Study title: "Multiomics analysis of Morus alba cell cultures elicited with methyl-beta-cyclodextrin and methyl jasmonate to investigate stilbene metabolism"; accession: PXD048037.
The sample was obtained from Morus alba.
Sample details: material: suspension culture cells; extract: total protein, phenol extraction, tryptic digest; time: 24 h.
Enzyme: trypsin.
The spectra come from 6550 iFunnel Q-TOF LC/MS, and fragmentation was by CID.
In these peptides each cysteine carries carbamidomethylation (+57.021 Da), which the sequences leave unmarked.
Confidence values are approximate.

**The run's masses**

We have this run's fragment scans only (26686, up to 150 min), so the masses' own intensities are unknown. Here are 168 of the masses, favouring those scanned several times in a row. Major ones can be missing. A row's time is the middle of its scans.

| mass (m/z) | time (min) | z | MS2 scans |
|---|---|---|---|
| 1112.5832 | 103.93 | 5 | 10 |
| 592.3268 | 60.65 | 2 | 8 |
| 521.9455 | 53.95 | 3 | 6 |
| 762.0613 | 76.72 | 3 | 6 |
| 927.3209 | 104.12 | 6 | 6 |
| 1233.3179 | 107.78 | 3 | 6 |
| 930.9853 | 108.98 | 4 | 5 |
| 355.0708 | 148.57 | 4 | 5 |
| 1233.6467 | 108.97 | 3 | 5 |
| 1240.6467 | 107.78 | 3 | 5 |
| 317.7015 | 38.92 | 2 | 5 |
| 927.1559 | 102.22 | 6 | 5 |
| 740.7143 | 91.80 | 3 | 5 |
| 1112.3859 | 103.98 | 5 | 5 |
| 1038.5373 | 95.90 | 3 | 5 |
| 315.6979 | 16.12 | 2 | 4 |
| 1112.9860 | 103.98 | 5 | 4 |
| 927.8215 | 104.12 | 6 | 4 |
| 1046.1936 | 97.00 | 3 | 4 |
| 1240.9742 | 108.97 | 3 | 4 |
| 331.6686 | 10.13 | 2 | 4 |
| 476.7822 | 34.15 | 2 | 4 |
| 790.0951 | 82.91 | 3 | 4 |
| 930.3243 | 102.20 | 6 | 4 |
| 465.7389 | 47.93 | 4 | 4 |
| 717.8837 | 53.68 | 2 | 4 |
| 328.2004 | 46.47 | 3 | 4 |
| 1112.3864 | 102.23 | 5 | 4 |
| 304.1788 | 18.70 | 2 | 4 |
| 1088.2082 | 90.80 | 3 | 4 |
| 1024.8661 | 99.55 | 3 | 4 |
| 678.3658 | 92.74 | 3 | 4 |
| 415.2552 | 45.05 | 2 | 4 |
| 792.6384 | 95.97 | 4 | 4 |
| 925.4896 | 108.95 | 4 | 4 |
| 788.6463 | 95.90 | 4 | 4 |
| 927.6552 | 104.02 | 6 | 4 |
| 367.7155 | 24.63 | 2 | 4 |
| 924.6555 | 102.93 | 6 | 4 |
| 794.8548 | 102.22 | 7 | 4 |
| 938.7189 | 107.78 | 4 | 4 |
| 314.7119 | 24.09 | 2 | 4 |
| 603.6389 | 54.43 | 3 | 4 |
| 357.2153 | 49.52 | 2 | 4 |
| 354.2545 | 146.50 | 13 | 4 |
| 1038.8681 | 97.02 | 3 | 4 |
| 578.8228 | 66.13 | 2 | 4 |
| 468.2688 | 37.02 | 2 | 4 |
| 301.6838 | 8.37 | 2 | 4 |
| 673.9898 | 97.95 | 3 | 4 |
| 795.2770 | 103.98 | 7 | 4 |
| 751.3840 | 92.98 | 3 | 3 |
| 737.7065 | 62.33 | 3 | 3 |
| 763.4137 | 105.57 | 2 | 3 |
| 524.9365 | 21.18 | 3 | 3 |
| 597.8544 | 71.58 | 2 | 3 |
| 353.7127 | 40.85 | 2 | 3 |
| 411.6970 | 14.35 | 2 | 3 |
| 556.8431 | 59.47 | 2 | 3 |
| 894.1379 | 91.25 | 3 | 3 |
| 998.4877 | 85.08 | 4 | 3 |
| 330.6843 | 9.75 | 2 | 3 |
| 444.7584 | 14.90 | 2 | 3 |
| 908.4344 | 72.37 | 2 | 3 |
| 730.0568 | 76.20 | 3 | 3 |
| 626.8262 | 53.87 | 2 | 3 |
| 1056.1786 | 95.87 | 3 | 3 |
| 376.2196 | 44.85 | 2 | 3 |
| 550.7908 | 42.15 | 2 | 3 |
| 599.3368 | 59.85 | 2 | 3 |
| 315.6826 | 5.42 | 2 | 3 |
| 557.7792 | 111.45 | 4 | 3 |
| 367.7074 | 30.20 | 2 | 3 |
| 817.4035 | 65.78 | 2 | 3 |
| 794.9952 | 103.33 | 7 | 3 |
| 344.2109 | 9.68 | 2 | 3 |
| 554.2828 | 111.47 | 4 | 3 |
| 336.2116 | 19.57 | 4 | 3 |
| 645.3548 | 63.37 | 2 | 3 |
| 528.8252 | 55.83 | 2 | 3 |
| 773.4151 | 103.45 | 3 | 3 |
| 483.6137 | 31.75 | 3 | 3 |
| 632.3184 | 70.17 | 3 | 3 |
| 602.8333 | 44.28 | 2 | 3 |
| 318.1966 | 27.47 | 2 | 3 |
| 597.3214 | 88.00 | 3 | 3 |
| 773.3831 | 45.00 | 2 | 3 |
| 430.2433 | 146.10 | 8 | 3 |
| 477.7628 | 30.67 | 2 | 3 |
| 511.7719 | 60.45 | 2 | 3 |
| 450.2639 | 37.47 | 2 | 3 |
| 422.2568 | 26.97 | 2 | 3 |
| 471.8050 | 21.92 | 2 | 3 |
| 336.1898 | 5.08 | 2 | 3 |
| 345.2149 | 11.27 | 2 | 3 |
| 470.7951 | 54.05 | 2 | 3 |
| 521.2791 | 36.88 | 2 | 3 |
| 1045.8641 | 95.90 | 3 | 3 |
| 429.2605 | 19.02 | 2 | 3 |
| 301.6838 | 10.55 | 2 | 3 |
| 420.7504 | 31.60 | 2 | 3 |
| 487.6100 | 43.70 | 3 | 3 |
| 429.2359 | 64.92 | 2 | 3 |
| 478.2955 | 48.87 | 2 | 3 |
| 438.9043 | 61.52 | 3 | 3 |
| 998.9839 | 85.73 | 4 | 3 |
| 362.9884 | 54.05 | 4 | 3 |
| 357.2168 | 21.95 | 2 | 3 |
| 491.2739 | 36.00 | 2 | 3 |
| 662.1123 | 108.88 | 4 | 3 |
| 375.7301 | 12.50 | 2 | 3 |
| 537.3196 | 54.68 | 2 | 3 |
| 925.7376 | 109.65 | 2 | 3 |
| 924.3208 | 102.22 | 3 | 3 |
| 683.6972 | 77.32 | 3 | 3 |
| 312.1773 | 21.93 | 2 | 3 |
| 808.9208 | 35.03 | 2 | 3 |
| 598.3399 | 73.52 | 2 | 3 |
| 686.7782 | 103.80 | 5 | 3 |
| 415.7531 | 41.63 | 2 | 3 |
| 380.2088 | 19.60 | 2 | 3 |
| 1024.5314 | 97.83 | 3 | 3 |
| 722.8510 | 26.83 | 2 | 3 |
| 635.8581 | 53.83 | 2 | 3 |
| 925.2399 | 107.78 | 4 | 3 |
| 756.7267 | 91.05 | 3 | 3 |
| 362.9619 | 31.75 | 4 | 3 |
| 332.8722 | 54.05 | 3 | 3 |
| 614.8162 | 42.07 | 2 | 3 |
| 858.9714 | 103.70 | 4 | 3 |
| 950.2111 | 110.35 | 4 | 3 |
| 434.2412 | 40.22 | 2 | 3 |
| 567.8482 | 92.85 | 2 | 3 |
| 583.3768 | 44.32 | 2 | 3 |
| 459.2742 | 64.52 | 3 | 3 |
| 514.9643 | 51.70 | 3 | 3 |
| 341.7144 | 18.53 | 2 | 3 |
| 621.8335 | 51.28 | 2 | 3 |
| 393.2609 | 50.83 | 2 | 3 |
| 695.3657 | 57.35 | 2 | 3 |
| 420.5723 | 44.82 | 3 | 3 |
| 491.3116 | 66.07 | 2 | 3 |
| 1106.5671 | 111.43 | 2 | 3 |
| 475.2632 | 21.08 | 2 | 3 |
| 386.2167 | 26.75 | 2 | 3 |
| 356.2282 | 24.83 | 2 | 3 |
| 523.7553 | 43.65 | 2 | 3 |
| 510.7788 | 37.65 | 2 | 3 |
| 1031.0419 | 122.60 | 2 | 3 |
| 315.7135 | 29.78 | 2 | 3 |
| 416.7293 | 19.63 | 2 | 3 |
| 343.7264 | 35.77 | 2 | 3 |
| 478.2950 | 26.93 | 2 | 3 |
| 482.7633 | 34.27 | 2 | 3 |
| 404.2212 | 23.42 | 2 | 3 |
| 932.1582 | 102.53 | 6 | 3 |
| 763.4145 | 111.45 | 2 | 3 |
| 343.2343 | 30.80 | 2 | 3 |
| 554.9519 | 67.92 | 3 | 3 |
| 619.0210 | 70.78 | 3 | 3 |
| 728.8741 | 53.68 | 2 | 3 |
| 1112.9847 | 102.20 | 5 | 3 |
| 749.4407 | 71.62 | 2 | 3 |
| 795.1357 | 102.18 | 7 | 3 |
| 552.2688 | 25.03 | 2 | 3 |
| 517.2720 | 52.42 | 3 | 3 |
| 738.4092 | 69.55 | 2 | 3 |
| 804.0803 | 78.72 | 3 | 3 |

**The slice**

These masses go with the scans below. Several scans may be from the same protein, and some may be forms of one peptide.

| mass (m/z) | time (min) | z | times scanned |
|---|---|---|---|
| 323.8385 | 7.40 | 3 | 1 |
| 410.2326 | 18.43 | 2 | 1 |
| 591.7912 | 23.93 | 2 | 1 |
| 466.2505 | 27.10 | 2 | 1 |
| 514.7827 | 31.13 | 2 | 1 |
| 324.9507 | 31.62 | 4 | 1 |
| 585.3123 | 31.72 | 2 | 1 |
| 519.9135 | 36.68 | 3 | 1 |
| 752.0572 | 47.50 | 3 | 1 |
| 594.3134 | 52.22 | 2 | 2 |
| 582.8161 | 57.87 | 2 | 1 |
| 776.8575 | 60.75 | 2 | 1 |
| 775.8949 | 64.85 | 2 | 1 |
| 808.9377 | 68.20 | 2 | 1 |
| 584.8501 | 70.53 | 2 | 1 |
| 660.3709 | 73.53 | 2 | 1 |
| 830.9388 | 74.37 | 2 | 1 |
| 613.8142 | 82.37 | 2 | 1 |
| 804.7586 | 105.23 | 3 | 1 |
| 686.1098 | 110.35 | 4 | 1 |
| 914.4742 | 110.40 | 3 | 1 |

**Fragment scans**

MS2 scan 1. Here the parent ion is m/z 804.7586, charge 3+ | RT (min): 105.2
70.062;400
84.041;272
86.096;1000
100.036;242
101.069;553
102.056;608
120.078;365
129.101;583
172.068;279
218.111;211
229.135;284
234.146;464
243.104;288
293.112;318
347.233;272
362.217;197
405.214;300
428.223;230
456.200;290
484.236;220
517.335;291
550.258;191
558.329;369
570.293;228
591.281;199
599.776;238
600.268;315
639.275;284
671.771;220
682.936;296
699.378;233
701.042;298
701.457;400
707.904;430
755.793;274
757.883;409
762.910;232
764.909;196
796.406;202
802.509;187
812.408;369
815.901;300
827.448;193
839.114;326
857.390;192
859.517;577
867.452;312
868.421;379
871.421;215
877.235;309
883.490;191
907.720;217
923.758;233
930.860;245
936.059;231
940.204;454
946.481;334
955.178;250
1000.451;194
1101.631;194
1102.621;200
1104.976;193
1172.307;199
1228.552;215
Likeliest peptide: LYQVEYAMEAIGNAGTAIGILSK (confidence 90%)
From: Proteasome subunit alpha type (L484_017207, W9R3I6, Morus notabilis)
Explained peaks: y2 at 234.15, y3 at 347.23, y5 at 517.34, y7 at 701.46, y8 at 802.51, y9 at 859.52, y12 at 1101.63, y15++ at 707.90, b3 at 405.21, y15-NH3++ at 699.38, y16-NH3++ at 764.91, y19-NH3++ at 946.48, immonium L/I at 86.10, immonium E at 102.06

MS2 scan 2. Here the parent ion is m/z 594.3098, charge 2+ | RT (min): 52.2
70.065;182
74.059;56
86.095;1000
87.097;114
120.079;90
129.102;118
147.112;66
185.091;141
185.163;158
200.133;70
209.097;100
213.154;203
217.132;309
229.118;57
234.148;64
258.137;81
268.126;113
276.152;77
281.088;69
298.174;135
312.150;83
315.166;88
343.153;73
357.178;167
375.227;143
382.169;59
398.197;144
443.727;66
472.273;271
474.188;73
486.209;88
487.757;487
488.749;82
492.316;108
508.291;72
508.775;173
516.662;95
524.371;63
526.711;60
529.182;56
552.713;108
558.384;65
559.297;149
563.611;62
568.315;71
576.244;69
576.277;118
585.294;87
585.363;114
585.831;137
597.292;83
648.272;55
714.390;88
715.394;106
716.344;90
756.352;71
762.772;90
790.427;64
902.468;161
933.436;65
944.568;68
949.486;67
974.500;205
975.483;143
Likeliest peptide: GDLGMEIPVEK (confidence 90%)
From: Pyruvate kinase (L484_023055, W9RLI9, Morus notabilis)
Explained peaks: y1 at 147.11, y2 at 276.15, y3 at 375.23, y4 at 472.27, y5 at 585.36, y6 at 714.39, y8 at 902.47, b4 at 343.15, y1-H2O at 129.10, b3-H2O at 268.13, a4 at 315.17, precursor-H2O++ at 585.29, immonium P at 70.07, immonium L/I at 86.10, immonium L/I isotope at 87.10

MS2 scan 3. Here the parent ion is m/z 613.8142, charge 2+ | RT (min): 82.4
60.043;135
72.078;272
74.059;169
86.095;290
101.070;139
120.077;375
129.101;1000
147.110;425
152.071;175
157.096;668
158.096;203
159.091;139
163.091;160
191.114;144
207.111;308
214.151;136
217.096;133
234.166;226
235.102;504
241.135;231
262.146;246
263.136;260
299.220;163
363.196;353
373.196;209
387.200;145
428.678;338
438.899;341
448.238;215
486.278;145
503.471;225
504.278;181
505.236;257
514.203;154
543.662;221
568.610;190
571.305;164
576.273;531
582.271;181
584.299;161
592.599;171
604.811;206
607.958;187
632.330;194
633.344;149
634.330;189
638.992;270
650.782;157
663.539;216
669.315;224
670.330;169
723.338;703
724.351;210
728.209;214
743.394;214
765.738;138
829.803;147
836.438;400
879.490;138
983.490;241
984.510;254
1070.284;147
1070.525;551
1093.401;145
Likeliest peptide: GVSFLFAGWDK (confidence 99%)
From: Proteasome subunit alpha type (L484_017207, W9R3I6, Morus notabilis)
Explained peaks: y1 at 147.11, y4 at 505.24, y5 at 576.27, y6 at 723.34, y8 at 983.49, y9 at 1070.53, b2 at 157.10, b5 at 504.28, a2 at 129.10, immonium S at 60.04, immonium L/I at 86.10, immonium W at 159.09

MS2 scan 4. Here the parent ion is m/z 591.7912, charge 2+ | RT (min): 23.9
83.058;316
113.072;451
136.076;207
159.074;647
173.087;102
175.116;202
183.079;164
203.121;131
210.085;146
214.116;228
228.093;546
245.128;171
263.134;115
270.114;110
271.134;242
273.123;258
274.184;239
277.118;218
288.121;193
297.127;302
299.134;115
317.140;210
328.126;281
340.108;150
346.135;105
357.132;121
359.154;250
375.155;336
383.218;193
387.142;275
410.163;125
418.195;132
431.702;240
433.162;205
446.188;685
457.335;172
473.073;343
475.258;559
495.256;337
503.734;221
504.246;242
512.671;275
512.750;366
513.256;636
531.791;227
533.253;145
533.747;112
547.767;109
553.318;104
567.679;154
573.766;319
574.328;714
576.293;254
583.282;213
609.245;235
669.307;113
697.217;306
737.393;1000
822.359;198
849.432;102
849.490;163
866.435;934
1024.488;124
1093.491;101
Likeliest peptide: ASSAEYVNVSR (confidence 99%)
From: Elongation factor 1-delta (L484_005497, W9RY62, Morus notabilis)
Explained peaks: y1 at 175.12, y4 at 475.26, y5 at 574.33, y6 at 737.39, y7 at 866.44, y9 at 1024.49, y9++ at 512.75, b2 at 159.07, b4 at 317.14, b5 at 446.19, b6 at 609.25, b8 at 822.36, y2-NH3 at 245.13, y9-NH3++ at 504.25, y10-NH3++ at 547.77, b3-H2O at 228.09, b4-H2O at 299.13, precursor-NH3++ at 583.28, internal VN at 214.12, internal YV at 263.13, immonium Y at 136.08

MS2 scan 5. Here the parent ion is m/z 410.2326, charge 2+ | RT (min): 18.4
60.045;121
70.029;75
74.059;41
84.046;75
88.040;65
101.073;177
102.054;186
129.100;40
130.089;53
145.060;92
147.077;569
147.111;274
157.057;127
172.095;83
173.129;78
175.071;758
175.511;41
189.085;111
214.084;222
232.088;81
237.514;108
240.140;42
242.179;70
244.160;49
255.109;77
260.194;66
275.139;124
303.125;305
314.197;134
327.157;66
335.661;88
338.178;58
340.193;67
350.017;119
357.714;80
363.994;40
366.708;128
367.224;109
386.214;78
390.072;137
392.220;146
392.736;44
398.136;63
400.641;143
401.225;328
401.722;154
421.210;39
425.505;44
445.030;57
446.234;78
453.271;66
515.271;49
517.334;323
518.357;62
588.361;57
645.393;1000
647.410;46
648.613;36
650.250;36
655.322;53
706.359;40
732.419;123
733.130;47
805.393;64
Likeliest peptide: SSGAGSIIK (confidence 99%)
From: WD-40 repeat-containing protein MSI4 (L484_027277, W9QS57, Morus notabilis)
Explained peaks: y1 at 147.11, y2 at 260.19, y5 at 517.33, y6 at 588.36, y7 at 645.39, y8 at 732.42, y8++ at 366.71, b2 at 175.07, b3 at 232.09, b4 at 303.13, y1-H2O at 129.10, y1-NH3 at 130.09, y7-H2O++ at 314.20, y8-H2O++ at 357.71, b2-H2O at 157.06, b3-H2O at 214.08, b8-H2O at 655.32, a1 at 60.05, a2 at 147.08, precursor-H2O++ at 401.23, precursor-NH3++ at 401.72, internal SG at 145.06

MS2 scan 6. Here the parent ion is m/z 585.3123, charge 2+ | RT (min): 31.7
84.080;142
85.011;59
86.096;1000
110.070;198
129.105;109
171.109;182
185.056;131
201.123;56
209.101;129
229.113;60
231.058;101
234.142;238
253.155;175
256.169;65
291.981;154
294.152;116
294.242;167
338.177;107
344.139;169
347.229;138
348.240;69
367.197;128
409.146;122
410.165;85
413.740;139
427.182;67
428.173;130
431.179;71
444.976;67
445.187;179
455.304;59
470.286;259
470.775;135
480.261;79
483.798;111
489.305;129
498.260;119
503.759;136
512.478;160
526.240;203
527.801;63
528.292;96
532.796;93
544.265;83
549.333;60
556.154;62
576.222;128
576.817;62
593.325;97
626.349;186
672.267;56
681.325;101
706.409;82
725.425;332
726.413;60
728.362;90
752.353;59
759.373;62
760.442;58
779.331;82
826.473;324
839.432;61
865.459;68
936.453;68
Likeliest peptide: DDITVHAALSK (confidence 99%)
From: Elongation factor 1-delta (L484_005497, W9RY62, Morus notabilis)
Explained peaks: y2 at 234.14, y3 at 347.23, y5 at 489.31, y6 at 626.35, y7 at 725.43, y8 at 826.47, y8++ at 413.74, y9++ at 470.29, y10++ at 527.80, b2 at 231.06, b3 at 344.14, b4 at 445.19, b5 at 544.27, b6 at 681.33, b7 at 752.35, b4-H2O at 427.18, b5-H2O at 526.24, internal TV at 201.12, internal HA at 209.10, immonium K-NH3 at 84.08, immonium L/I at 86.10, immonium H at 110.07

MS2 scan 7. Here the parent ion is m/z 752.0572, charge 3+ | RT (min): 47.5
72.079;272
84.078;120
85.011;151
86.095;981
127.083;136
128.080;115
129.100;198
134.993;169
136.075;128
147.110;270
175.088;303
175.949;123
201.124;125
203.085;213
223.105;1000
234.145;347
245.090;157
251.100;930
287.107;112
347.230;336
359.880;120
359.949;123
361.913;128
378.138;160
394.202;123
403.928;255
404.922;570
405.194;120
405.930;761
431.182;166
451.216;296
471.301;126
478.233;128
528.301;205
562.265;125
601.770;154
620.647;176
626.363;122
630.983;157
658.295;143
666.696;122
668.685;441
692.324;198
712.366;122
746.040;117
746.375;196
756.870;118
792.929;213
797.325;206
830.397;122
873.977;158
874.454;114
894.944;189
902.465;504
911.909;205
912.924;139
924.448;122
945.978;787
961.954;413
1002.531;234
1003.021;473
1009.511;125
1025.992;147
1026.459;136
Compared with scan 6, this peptide measures about 1084.54 Da heavier. Shared peaks include scan 6's y2, y3 and y6.
Likeliest peptide: SYISGYQASKDDITVHAALSK (confidence 90%)
From: Elongation factor 1-delta (L484_005497, W9RY62, Morus notabilis)
Explained peaks: y1 at 147.11, y2 at 234.15, y3 at 347.23, y6 at 626.36, y17++ at 902.47, y18++ at 945.98, y19++ at 1002.53, y19+++ at 668.69, b2 at 251.10, b4 at 451.22, b12++ at 658.30, y4-NH3++ at 201.12, y5-H2O at 471.30, a2 at 223.11, precursor-H2O+++ at 746.04, precursor-NH3+++ at 746.38, immonium V at 72.08, immonium L/I at 86.10, immonium Y at 136.08

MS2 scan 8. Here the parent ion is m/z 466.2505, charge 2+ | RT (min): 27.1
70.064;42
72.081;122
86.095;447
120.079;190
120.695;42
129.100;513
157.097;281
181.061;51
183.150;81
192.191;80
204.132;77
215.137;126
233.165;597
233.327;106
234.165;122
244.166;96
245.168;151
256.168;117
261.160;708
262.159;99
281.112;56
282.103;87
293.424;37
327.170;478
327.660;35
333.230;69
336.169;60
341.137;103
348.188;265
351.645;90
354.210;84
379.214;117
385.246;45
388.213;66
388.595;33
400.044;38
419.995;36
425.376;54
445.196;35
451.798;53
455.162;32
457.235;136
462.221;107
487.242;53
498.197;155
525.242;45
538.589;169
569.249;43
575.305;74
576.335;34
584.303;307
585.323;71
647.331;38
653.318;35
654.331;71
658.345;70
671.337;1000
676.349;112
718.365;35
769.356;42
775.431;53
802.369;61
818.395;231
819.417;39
Likeliest peptide: LFSPDQPK (confidence 95%)
From: DUF642 domain-containing protein (L484_021680, W9S6P4, Morus notabilis)
Explained peaks: y2 at 244.17, y4 at 487.24, y5 at 584.30, y6 at 671.34, y6++ at 336.17, y7 at 818.40, b2 at 261.16, b3 at 348.19, y1-H2O at 129.10, y3-H2O at 354.21, y6-H2O at 653.32, y6-H2O++ at 327.17, y6-NH3++ at 327.66, a2 at 233.17, precursor-H2O++ at 457.24, immonium P at 70.06, immonium L/I at 86.10, immonium F at 120.08

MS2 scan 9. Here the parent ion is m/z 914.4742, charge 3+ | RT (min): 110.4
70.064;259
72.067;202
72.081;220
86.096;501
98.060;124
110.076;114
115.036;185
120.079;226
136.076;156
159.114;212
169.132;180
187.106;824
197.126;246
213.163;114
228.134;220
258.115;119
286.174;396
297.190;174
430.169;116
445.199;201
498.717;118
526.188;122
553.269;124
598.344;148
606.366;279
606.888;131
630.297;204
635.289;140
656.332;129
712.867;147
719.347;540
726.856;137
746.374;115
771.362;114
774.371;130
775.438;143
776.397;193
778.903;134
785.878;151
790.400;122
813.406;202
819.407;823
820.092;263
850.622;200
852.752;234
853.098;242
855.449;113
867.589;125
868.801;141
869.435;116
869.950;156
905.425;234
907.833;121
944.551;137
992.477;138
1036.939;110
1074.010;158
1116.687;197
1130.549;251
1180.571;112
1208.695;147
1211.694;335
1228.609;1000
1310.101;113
Likeliest peptide: SVVPVLYDWLSNHNLVWPSLSCR (confidence 90%)
From: WD-40 repeat-containing protein MSI4 (L484_027277, W9QS57, Morus notabilis)
Explained peaks: y6 at 719.35, y7 at 905.43, y16++ at 992.48, y17++ at 1074.01, y18++ at 1130.55, y20++ at 1228.61, y20+++ at 819.41, b2 at 187.11, b3 at 286.17, b15++ at 869.44, b8-H2O at 855.45, a2 at 159.11, immonium P at 70.06, immonium V at 72.08, immonium L/I at 86.10, immonium Y at 136.08

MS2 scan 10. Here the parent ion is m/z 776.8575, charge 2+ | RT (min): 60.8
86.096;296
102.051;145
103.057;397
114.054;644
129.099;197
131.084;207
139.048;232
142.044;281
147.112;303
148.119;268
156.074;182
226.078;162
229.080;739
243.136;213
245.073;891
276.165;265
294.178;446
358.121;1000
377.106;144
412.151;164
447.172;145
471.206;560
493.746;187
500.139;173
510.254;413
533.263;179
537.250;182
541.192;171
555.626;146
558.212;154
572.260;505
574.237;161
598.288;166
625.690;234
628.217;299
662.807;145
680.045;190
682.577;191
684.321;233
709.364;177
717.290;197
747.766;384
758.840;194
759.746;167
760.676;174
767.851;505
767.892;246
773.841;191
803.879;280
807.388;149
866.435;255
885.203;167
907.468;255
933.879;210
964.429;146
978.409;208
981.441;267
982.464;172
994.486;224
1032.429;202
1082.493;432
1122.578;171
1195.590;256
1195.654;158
Likeliest peptide: no confident match

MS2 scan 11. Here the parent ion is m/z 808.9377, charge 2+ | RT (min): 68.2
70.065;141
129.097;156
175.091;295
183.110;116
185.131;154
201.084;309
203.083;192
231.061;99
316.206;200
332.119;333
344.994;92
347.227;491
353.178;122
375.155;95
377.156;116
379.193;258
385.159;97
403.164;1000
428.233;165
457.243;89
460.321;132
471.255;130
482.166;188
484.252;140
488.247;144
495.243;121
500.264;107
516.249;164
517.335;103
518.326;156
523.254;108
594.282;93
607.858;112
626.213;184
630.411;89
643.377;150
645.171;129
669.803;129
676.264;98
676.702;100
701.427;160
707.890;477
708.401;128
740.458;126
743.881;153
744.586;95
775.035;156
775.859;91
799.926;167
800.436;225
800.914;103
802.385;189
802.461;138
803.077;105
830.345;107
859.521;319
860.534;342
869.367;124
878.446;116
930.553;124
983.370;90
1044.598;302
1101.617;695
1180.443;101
Relative to scan 1, the neutral mass is about 795.39 Da lighter. Shared peaks include that scan's y3, y5, y9, y12 and y15++.
Likeliest peptide: AMEAIGNAGTAIGILSK (confidence 99%)
From: Proteasome subunit alpha type (L484_017207, W9R3I6, Morus notabilis)
Explained peaks: y3 at 347.23, y4 at 460.32, y5 at 517.34, y6 at 630.41, y9 at 859.52, y10 at 930.55, y11 at 1044.60, y12 at 1101.62, y13++ at 607.86, y14++ at 643.38, y15++ at 707.89, b2 at 203.08, b3 at 332.12, b4 at 403.16, b5 at 516.25, b4-H2O at 385.16, a2 at 175.09, precursor-H2O++ at 799.93, precursor-NH3++ at 800.44, internal EA at 201.08

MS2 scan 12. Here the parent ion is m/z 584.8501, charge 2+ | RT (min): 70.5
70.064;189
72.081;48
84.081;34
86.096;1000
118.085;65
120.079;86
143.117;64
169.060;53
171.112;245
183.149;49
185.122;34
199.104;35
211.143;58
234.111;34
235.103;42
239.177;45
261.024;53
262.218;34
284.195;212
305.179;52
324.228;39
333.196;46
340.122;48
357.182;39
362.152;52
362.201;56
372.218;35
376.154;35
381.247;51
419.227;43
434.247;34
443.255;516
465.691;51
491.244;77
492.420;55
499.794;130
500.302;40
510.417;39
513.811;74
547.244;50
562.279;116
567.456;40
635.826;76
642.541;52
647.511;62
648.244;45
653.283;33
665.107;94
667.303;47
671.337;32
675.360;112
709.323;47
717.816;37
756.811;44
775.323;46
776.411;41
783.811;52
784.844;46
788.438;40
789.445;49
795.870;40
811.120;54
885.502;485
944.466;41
Likeliest peptide: GLLPLLAEGSAK (confidence 99%)
From: Pyruvate kinase (L484_023055, W9RLI9, Morus notabilis)
Explained peaks: y3 at 305.18, y4 at 362.20, y5 at 491.24, y6 at 562.28, y7 at 675.36, y8 at 788.44, y9 at 885.50, y9++ at 443.26, y10++ at 499.79, b2 at 171.11, b3 at 284.20, b4 at 381.25, y9-H2O++ at 434.25, a2 at 143.12, internal LP-CO at 183.15, internal LP at 211.14, internal LLP at 324.23, immonium P at 70.06, immonium K-NH3 at 84.08, immonium L/I at 86.10

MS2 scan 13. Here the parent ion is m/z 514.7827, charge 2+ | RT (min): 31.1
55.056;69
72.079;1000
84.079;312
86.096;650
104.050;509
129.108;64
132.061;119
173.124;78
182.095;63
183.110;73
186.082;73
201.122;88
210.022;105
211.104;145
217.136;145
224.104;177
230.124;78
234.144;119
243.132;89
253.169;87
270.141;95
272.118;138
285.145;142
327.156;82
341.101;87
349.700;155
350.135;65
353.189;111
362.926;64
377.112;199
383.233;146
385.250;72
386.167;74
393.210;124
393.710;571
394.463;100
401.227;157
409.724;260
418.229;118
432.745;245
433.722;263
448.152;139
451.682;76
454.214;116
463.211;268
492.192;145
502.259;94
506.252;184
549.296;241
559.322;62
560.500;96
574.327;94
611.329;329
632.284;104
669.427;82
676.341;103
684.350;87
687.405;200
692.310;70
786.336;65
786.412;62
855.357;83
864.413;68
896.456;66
Likeliest peptide: [Gln->pyro-Glu]-QVMIRPSSK (confidence 98%)
From: 40S ribosomal protein S15a-1 (L484_025390, W9R286, Morus notabilis)
Explained peaks: y2 at 234.14, y4 at 418.23, y5 at 574.33, y6 at 687.41, y7++ at 409.72, b2 at 211.10, b5 at 611.33, a2 at 183.11, immonium V at 72.08, immonium K-NH3 at 84.08, immonium L/I at 86.10, immonium M at 104.05

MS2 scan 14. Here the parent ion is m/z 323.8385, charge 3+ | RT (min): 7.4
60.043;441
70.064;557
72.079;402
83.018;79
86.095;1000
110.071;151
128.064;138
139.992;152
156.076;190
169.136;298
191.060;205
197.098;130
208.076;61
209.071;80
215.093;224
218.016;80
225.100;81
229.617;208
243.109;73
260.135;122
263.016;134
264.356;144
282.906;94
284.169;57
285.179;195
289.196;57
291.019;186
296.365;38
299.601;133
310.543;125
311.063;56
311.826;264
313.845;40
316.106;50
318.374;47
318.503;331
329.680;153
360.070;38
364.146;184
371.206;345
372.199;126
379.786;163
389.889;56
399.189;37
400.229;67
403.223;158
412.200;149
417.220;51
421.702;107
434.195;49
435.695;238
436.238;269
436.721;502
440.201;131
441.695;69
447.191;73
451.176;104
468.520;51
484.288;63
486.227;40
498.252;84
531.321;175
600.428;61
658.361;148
Likeliest peptide: no peptide assigned

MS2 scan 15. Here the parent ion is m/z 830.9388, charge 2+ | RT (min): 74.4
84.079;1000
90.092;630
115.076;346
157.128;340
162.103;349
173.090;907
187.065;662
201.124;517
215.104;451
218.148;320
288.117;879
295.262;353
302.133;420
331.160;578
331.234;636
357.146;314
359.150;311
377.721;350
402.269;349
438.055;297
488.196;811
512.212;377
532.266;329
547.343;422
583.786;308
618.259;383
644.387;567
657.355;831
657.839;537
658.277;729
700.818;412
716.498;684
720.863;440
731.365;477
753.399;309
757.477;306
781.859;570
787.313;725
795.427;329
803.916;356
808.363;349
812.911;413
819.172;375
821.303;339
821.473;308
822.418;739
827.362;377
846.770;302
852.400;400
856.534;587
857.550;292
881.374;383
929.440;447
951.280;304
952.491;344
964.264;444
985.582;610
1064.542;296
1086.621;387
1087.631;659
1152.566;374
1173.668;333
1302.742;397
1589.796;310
Likeliest peptide: ATDAESTEVILEAALK (confidence 98%)
From: Pyruvate kinase (L484_023055, W9RLI9, Morus notabilis)
Explained peaks: y3 at 331.23, y4 at 402.27, y6 at 644.39, y7 at 757.48, y8 at 856.53, y9 at 985.58, y10 at 1086.62, y11 at 1173.67, y15 at 1589.80, y15++ at 795.43, b2 at 173.09, b3 at 288.12, b4 at 359.15, b5 at 488.20, b7-H2O at 658.28, b8-H2O at 787.31, a4 at 331.16, precursor-NH3++ at 822.42

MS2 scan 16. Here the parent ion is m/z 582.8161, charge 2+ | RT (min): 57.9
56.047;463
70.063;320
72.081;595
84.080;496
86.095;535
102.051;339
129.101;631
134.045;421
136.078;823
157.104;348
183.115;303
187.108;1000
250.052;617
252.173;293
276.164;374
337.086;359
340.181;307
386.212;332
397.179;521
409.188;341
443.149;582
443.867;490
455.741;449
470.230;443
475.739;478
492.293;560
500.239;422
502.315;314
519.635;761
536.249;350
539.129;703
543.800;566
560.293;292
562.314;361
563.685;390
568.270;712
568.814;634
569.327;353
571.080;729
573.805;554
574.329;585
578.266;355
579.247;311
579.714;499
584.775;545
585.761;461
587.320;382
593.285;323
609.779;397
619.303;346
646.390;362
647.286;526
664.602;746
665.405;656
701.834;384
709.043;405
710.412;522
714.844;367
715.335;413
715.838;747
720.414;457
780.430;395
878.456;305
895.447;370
Likeliest peptide: unidentified

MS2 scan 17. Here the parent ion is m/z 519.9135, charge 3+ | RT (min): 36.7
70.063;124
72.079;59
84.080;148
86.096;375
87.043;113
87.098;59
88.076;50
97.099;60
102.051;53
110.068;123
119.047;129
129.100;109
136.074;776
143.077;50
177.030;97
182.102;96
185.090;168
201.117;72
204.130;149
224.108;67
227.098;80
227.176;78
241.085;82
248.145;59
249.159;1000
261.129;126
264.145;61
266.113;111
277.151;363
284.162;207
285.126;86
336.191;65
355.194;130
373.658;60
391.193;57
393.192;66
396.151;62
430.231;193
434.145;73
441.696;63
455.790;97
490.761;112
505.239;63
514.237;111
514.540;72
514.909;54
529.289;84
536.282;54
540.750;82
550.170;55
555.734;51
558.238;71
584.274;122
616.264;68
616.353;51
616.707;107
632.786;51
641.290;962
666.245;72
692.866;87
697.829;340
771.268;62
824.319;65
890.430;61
Likeliest peptide: YIDSYHYSVPEGK (confidence 90%)
From: DUF642 domain-containing protein (L484_021680, W9S6P4, Morus notabilis)
Explained peaks: y2 at 204.13, y4 at 430.23, y5 at 529.29, y11++ at 641.29, y12++ at 697.83, b2 at 277.15, y1-H2O at 129.10, y11-NH3++ at 632.79, b9-H2O++ at 555.73, a2 at 249.16, precursor-NH3+++ at 514.24, immonium P at 70.06, immonium V at 72.08, immonium K-NH3 at 84.08, immonium L/I at 86.10, immonium H at 110.07, immonium Y at 136.07, immonium L/I isotope at 87.10

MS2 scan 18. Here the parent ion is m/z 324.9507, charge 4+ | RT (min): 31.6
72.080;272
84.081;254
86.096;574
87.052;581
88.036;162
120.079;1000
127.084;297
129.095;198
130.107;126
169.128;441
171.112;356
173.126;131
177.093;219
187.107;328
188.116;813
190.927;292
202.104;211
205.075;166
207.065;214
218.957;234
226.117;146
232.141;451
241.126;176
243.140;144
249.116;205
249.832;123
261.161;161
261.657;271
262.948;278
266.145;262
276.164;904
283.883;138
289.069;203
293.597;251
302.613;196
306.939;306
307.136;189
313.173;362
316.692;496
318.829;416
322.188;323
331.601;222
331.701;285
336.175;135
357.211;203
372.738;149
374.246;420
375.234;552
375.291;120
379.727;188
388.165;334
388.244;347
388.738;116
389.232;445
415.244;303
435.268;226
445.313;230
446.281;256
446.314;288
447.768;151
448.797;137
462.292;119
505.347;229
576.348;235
Likeliest peptide: NKPKPPIFVTR (confidence 98%)
From: PPC domain-containing protein (L484_008144, W9SC12, Morus notabilis)
Explained peaks: y2 at 276.16, y3 at 375.23, y4++ at 261.66, y7++ at 415.24, b2 at 243.14, b6++ at 331.70, b7++ at 388.24, b2-NH3 at 226.12, b3-H2O at 322.19, b7-NH3++ at 379.73, immonium V at 72.08, immonium K-NH3 at 84.08, immonium L/I at 86.10, immonium F at 120.08

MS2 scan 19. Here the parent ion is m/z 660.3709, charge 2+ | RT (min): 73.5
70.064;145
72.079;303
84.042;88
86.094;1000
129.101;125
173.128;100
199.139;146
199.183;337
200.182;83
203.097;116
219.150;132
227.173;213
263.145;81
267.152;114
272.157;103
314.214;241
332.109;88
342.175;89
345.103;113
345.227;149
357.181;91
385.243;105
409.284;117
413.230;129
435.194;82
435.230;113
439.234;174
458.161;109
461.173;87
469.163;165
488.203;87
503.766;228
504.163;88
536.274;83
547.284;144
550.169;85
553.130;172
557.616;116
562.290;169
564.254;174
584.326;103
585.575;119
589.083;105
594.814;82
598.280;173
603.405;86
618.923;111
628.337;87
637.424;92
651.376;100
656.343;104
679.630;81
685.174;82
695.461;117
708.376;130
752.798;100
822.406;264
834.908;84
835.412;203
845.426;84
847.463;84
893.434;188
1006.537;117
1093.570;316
Likeliest peptide: ILSLANEFSLGR (confidence 99%)
From: Leucine aminopeptidase (L484_017237, W9RR22, Morus notabilis)
Explained peaks: y3 at 345.23, y6 at 708.38, y7 at 822.41, y8 at 893.43, y9 at 1006.54, y9++ at 503.77, y10 at 1093.57, y10++ at 547.28, b2 at 227.17, b3 at 314.21, y5-NH3 at 562.29, y11-H2O++ at 594.81, b4-H2O at 409.28, a2 at 199.18, precursor-H2O++ at 651.38, internal LSLA at 385.24, immonium L/I at 86.09

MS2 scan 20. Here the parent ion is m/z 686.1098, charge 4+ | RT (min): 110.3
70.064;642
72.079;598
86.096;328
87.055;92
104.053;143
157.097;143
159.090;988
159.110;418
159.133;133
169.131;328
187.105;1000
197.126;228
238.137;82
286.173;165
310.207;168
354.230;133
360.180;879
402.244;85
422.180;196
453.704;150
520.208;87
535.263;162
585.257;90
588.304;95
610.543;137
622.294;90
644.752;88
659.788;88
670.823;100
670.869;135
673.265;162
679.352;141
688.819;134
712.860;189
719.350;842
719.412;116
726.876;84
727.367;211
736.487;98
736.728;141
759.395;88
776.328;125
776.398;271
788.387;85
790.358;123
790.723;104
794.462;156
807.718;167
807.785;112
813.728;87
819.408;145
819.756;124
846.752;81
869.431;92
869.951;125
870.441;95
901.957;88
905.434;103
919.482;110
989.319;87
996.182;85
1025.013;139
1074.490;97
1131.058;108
The same neutral mass as scan 9, in a different charge state and at about the same time. Recurring here: scan 9's b2, b3, y6, y7 and y20+++.
Likeliest peptide: SVVPVLYDWLSNHNLVWPSLSCR (confidence 90%)
From: WD-40 repeat-containing protein MSI4 (L484_027277, W9QS57, Morus notabilis)
Explained peaks: y3 at 422.18, y4 at 535.26, y5 at 622.29, y6 at 719.35, y6++ at 360.18, y7 at 905.43, y20+++ at 819.41, b2 at 187.11, b3 at 286.17, a2 at 159.11, internal VP-CO at 169.13, internal VP at 197.13, internal PVLYD at 588.30, immonium P at 70.06, immonium V at 72.08, immonium L/I at 86.10, immonium N at 87.06, immonium W at 159.09

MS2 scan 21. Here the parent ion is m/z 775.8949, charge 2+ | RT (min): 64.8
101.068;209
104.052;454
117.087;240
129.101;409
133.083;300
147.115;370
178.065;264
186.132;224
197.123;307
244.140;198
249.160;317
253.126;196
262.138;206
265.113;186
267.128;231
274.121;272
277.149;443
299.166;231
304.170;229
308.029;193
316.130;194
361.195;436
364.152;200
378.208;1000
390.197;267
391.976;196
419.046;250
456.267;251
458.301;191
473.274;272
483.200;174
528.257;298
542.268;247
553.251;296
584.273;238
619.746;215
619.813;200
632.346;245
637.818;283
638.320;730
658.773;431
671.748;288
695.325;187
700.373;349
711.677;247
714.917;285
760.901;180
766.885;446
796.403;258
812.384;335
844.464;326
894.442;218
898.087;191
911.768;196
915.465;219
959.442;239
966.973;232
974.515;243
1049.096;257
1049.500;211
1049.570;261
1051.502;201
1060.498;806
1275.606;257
Likeliest peptide: LYTLTFDLGHAGDK (confidence 99%)
From: DUF642 domain-containing protein (L484_021680, W9S6P4, Morus notabilis)
Explained peaks: y1 at 147.12, y2 at 262.14, y4 at 390.20, y6 at 584.27, y8 at 812.38, y9 at 959.44, y10 at 1060.50, y12++ at 637.82, b2 at 277.15, y1-H2O at 129.10, b4-H2O at 473.27, a2 at 249.16, precursor-H2O++ at 766.89

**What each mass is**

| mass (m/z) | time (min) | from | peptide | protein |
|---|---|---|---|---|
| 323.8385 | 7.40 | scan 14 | unlabelled | - |
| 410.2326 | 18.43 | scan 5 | SSGAGSIIK | WD-40 repeat-containing protein MSI4 (W9QS57) |
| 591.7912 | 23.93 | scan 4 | ASSAEYVNVSR | Elongation factor 1-delta (W9RY62) |
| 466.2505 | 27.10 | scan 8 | LFSPDQPK | DUF642 domain-containing protein (W9S6P4) |
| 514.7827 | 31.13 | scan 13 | [Gln->pyro-Glu]-QVMIRPSSK | 40S ribosomal protein S15a-1 (W9R286) |
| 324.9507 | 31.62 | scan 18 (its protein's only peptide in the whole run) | NKPKPPIFVTR | PPC domain-containing protein (W9SC12) (rests on one peptide) |
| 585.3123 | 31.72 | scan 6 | DDITVHAALSK | Elongation factor 1-delta (W9RY62) |
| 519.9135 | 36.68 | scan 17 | YIDSYHYSVPEGK | DUF642 domain-containing protein (W9S6P4) |
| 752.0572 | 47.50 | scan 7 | SYISGYQASKDDITVHAALSK | Elongation factor 1-delta (W9RY62) |
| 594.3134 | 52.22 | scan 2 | GDLGMEIPVEK | Pyruvate kinase (W9RLI9) |
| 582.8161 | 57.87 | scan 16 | unlabelled | - |
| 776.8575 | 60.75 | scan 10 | unlabelled | - |
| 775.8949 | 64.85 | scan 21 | LYTLTFDLGHAGDK | DUF642 domain-containing protein (W9S6P4) |
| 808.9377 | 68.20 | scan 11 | AMEAIGNAGTAIGILSK | Proteasome subunit alpha type (W9R3I6) |
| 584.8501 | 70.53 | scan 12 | GLLPLLAEGSAK | Pyruvate kinase (W9RLI9) |
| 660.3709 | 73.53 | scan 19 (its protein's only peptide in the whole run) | ILSLANEFSLGR | Leucine aminopeptidase (W9RR22) (rests on one peptide) |
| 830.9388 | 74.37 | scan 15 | ATDAESTEVILEAALK | Pyruvate kinase (W9RLI9) |
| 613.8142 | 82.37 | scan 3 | GVSFLFAGWDK | Proteasome subunit alpha type (W9R3I6) |
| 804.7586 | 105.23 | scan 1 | LYQVEYAMEAIGNAGTAIGILSK | Proteasome subunit alpha type (W9R3I6) |
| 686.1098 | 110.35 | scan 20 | SVVPVLYDWLSNHNLVWPSLSCR | WD-40 repeat-containing protein MSI4 (W9QS57) |
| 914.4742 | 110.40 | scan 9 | SVVPVLYDWLSNHNLVWPSLSCR | WD-40 repeat-containing protein MSI4 (W9QS57) |

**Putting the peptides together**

- Scans 1, 3 and 11: 3 peptides of Proteasome subunit alpha type (L484_017207, W9R3I6, Morus notabilis). These scans cover residues 18-40 and 131-141 of its 250 residues.
- Scans 2, 12 and 15: 3 peptides of Pyruvate kinase (L484_023055, W9RLI9, Morus notabilis). These scans cover residues 272-282 and 458-485 of its 517 residues.
- Scans 4, 6 and 7: 3 peptides of Elongation factor 1-delta (L484_005497, W9RY62, Morus notabilis). These scans cover residues 25-56 of its 241 residues.
- Scans 5, 9 and 20: 2 peptides of WD-40 repeat-containing protein MSI4 (L484_027277, W9QS57, Morus notabilis). These scans cover residues 55-77 and 276-284 of its 527 residues.
- Scans 8, 17 and 21: 3 peptides of DUF642 domain-containing protein (L484_021680, W9S6P4, Morus notabilis). These scans cover residues 171-178, 227-239 and 263-276 of its 443 residues.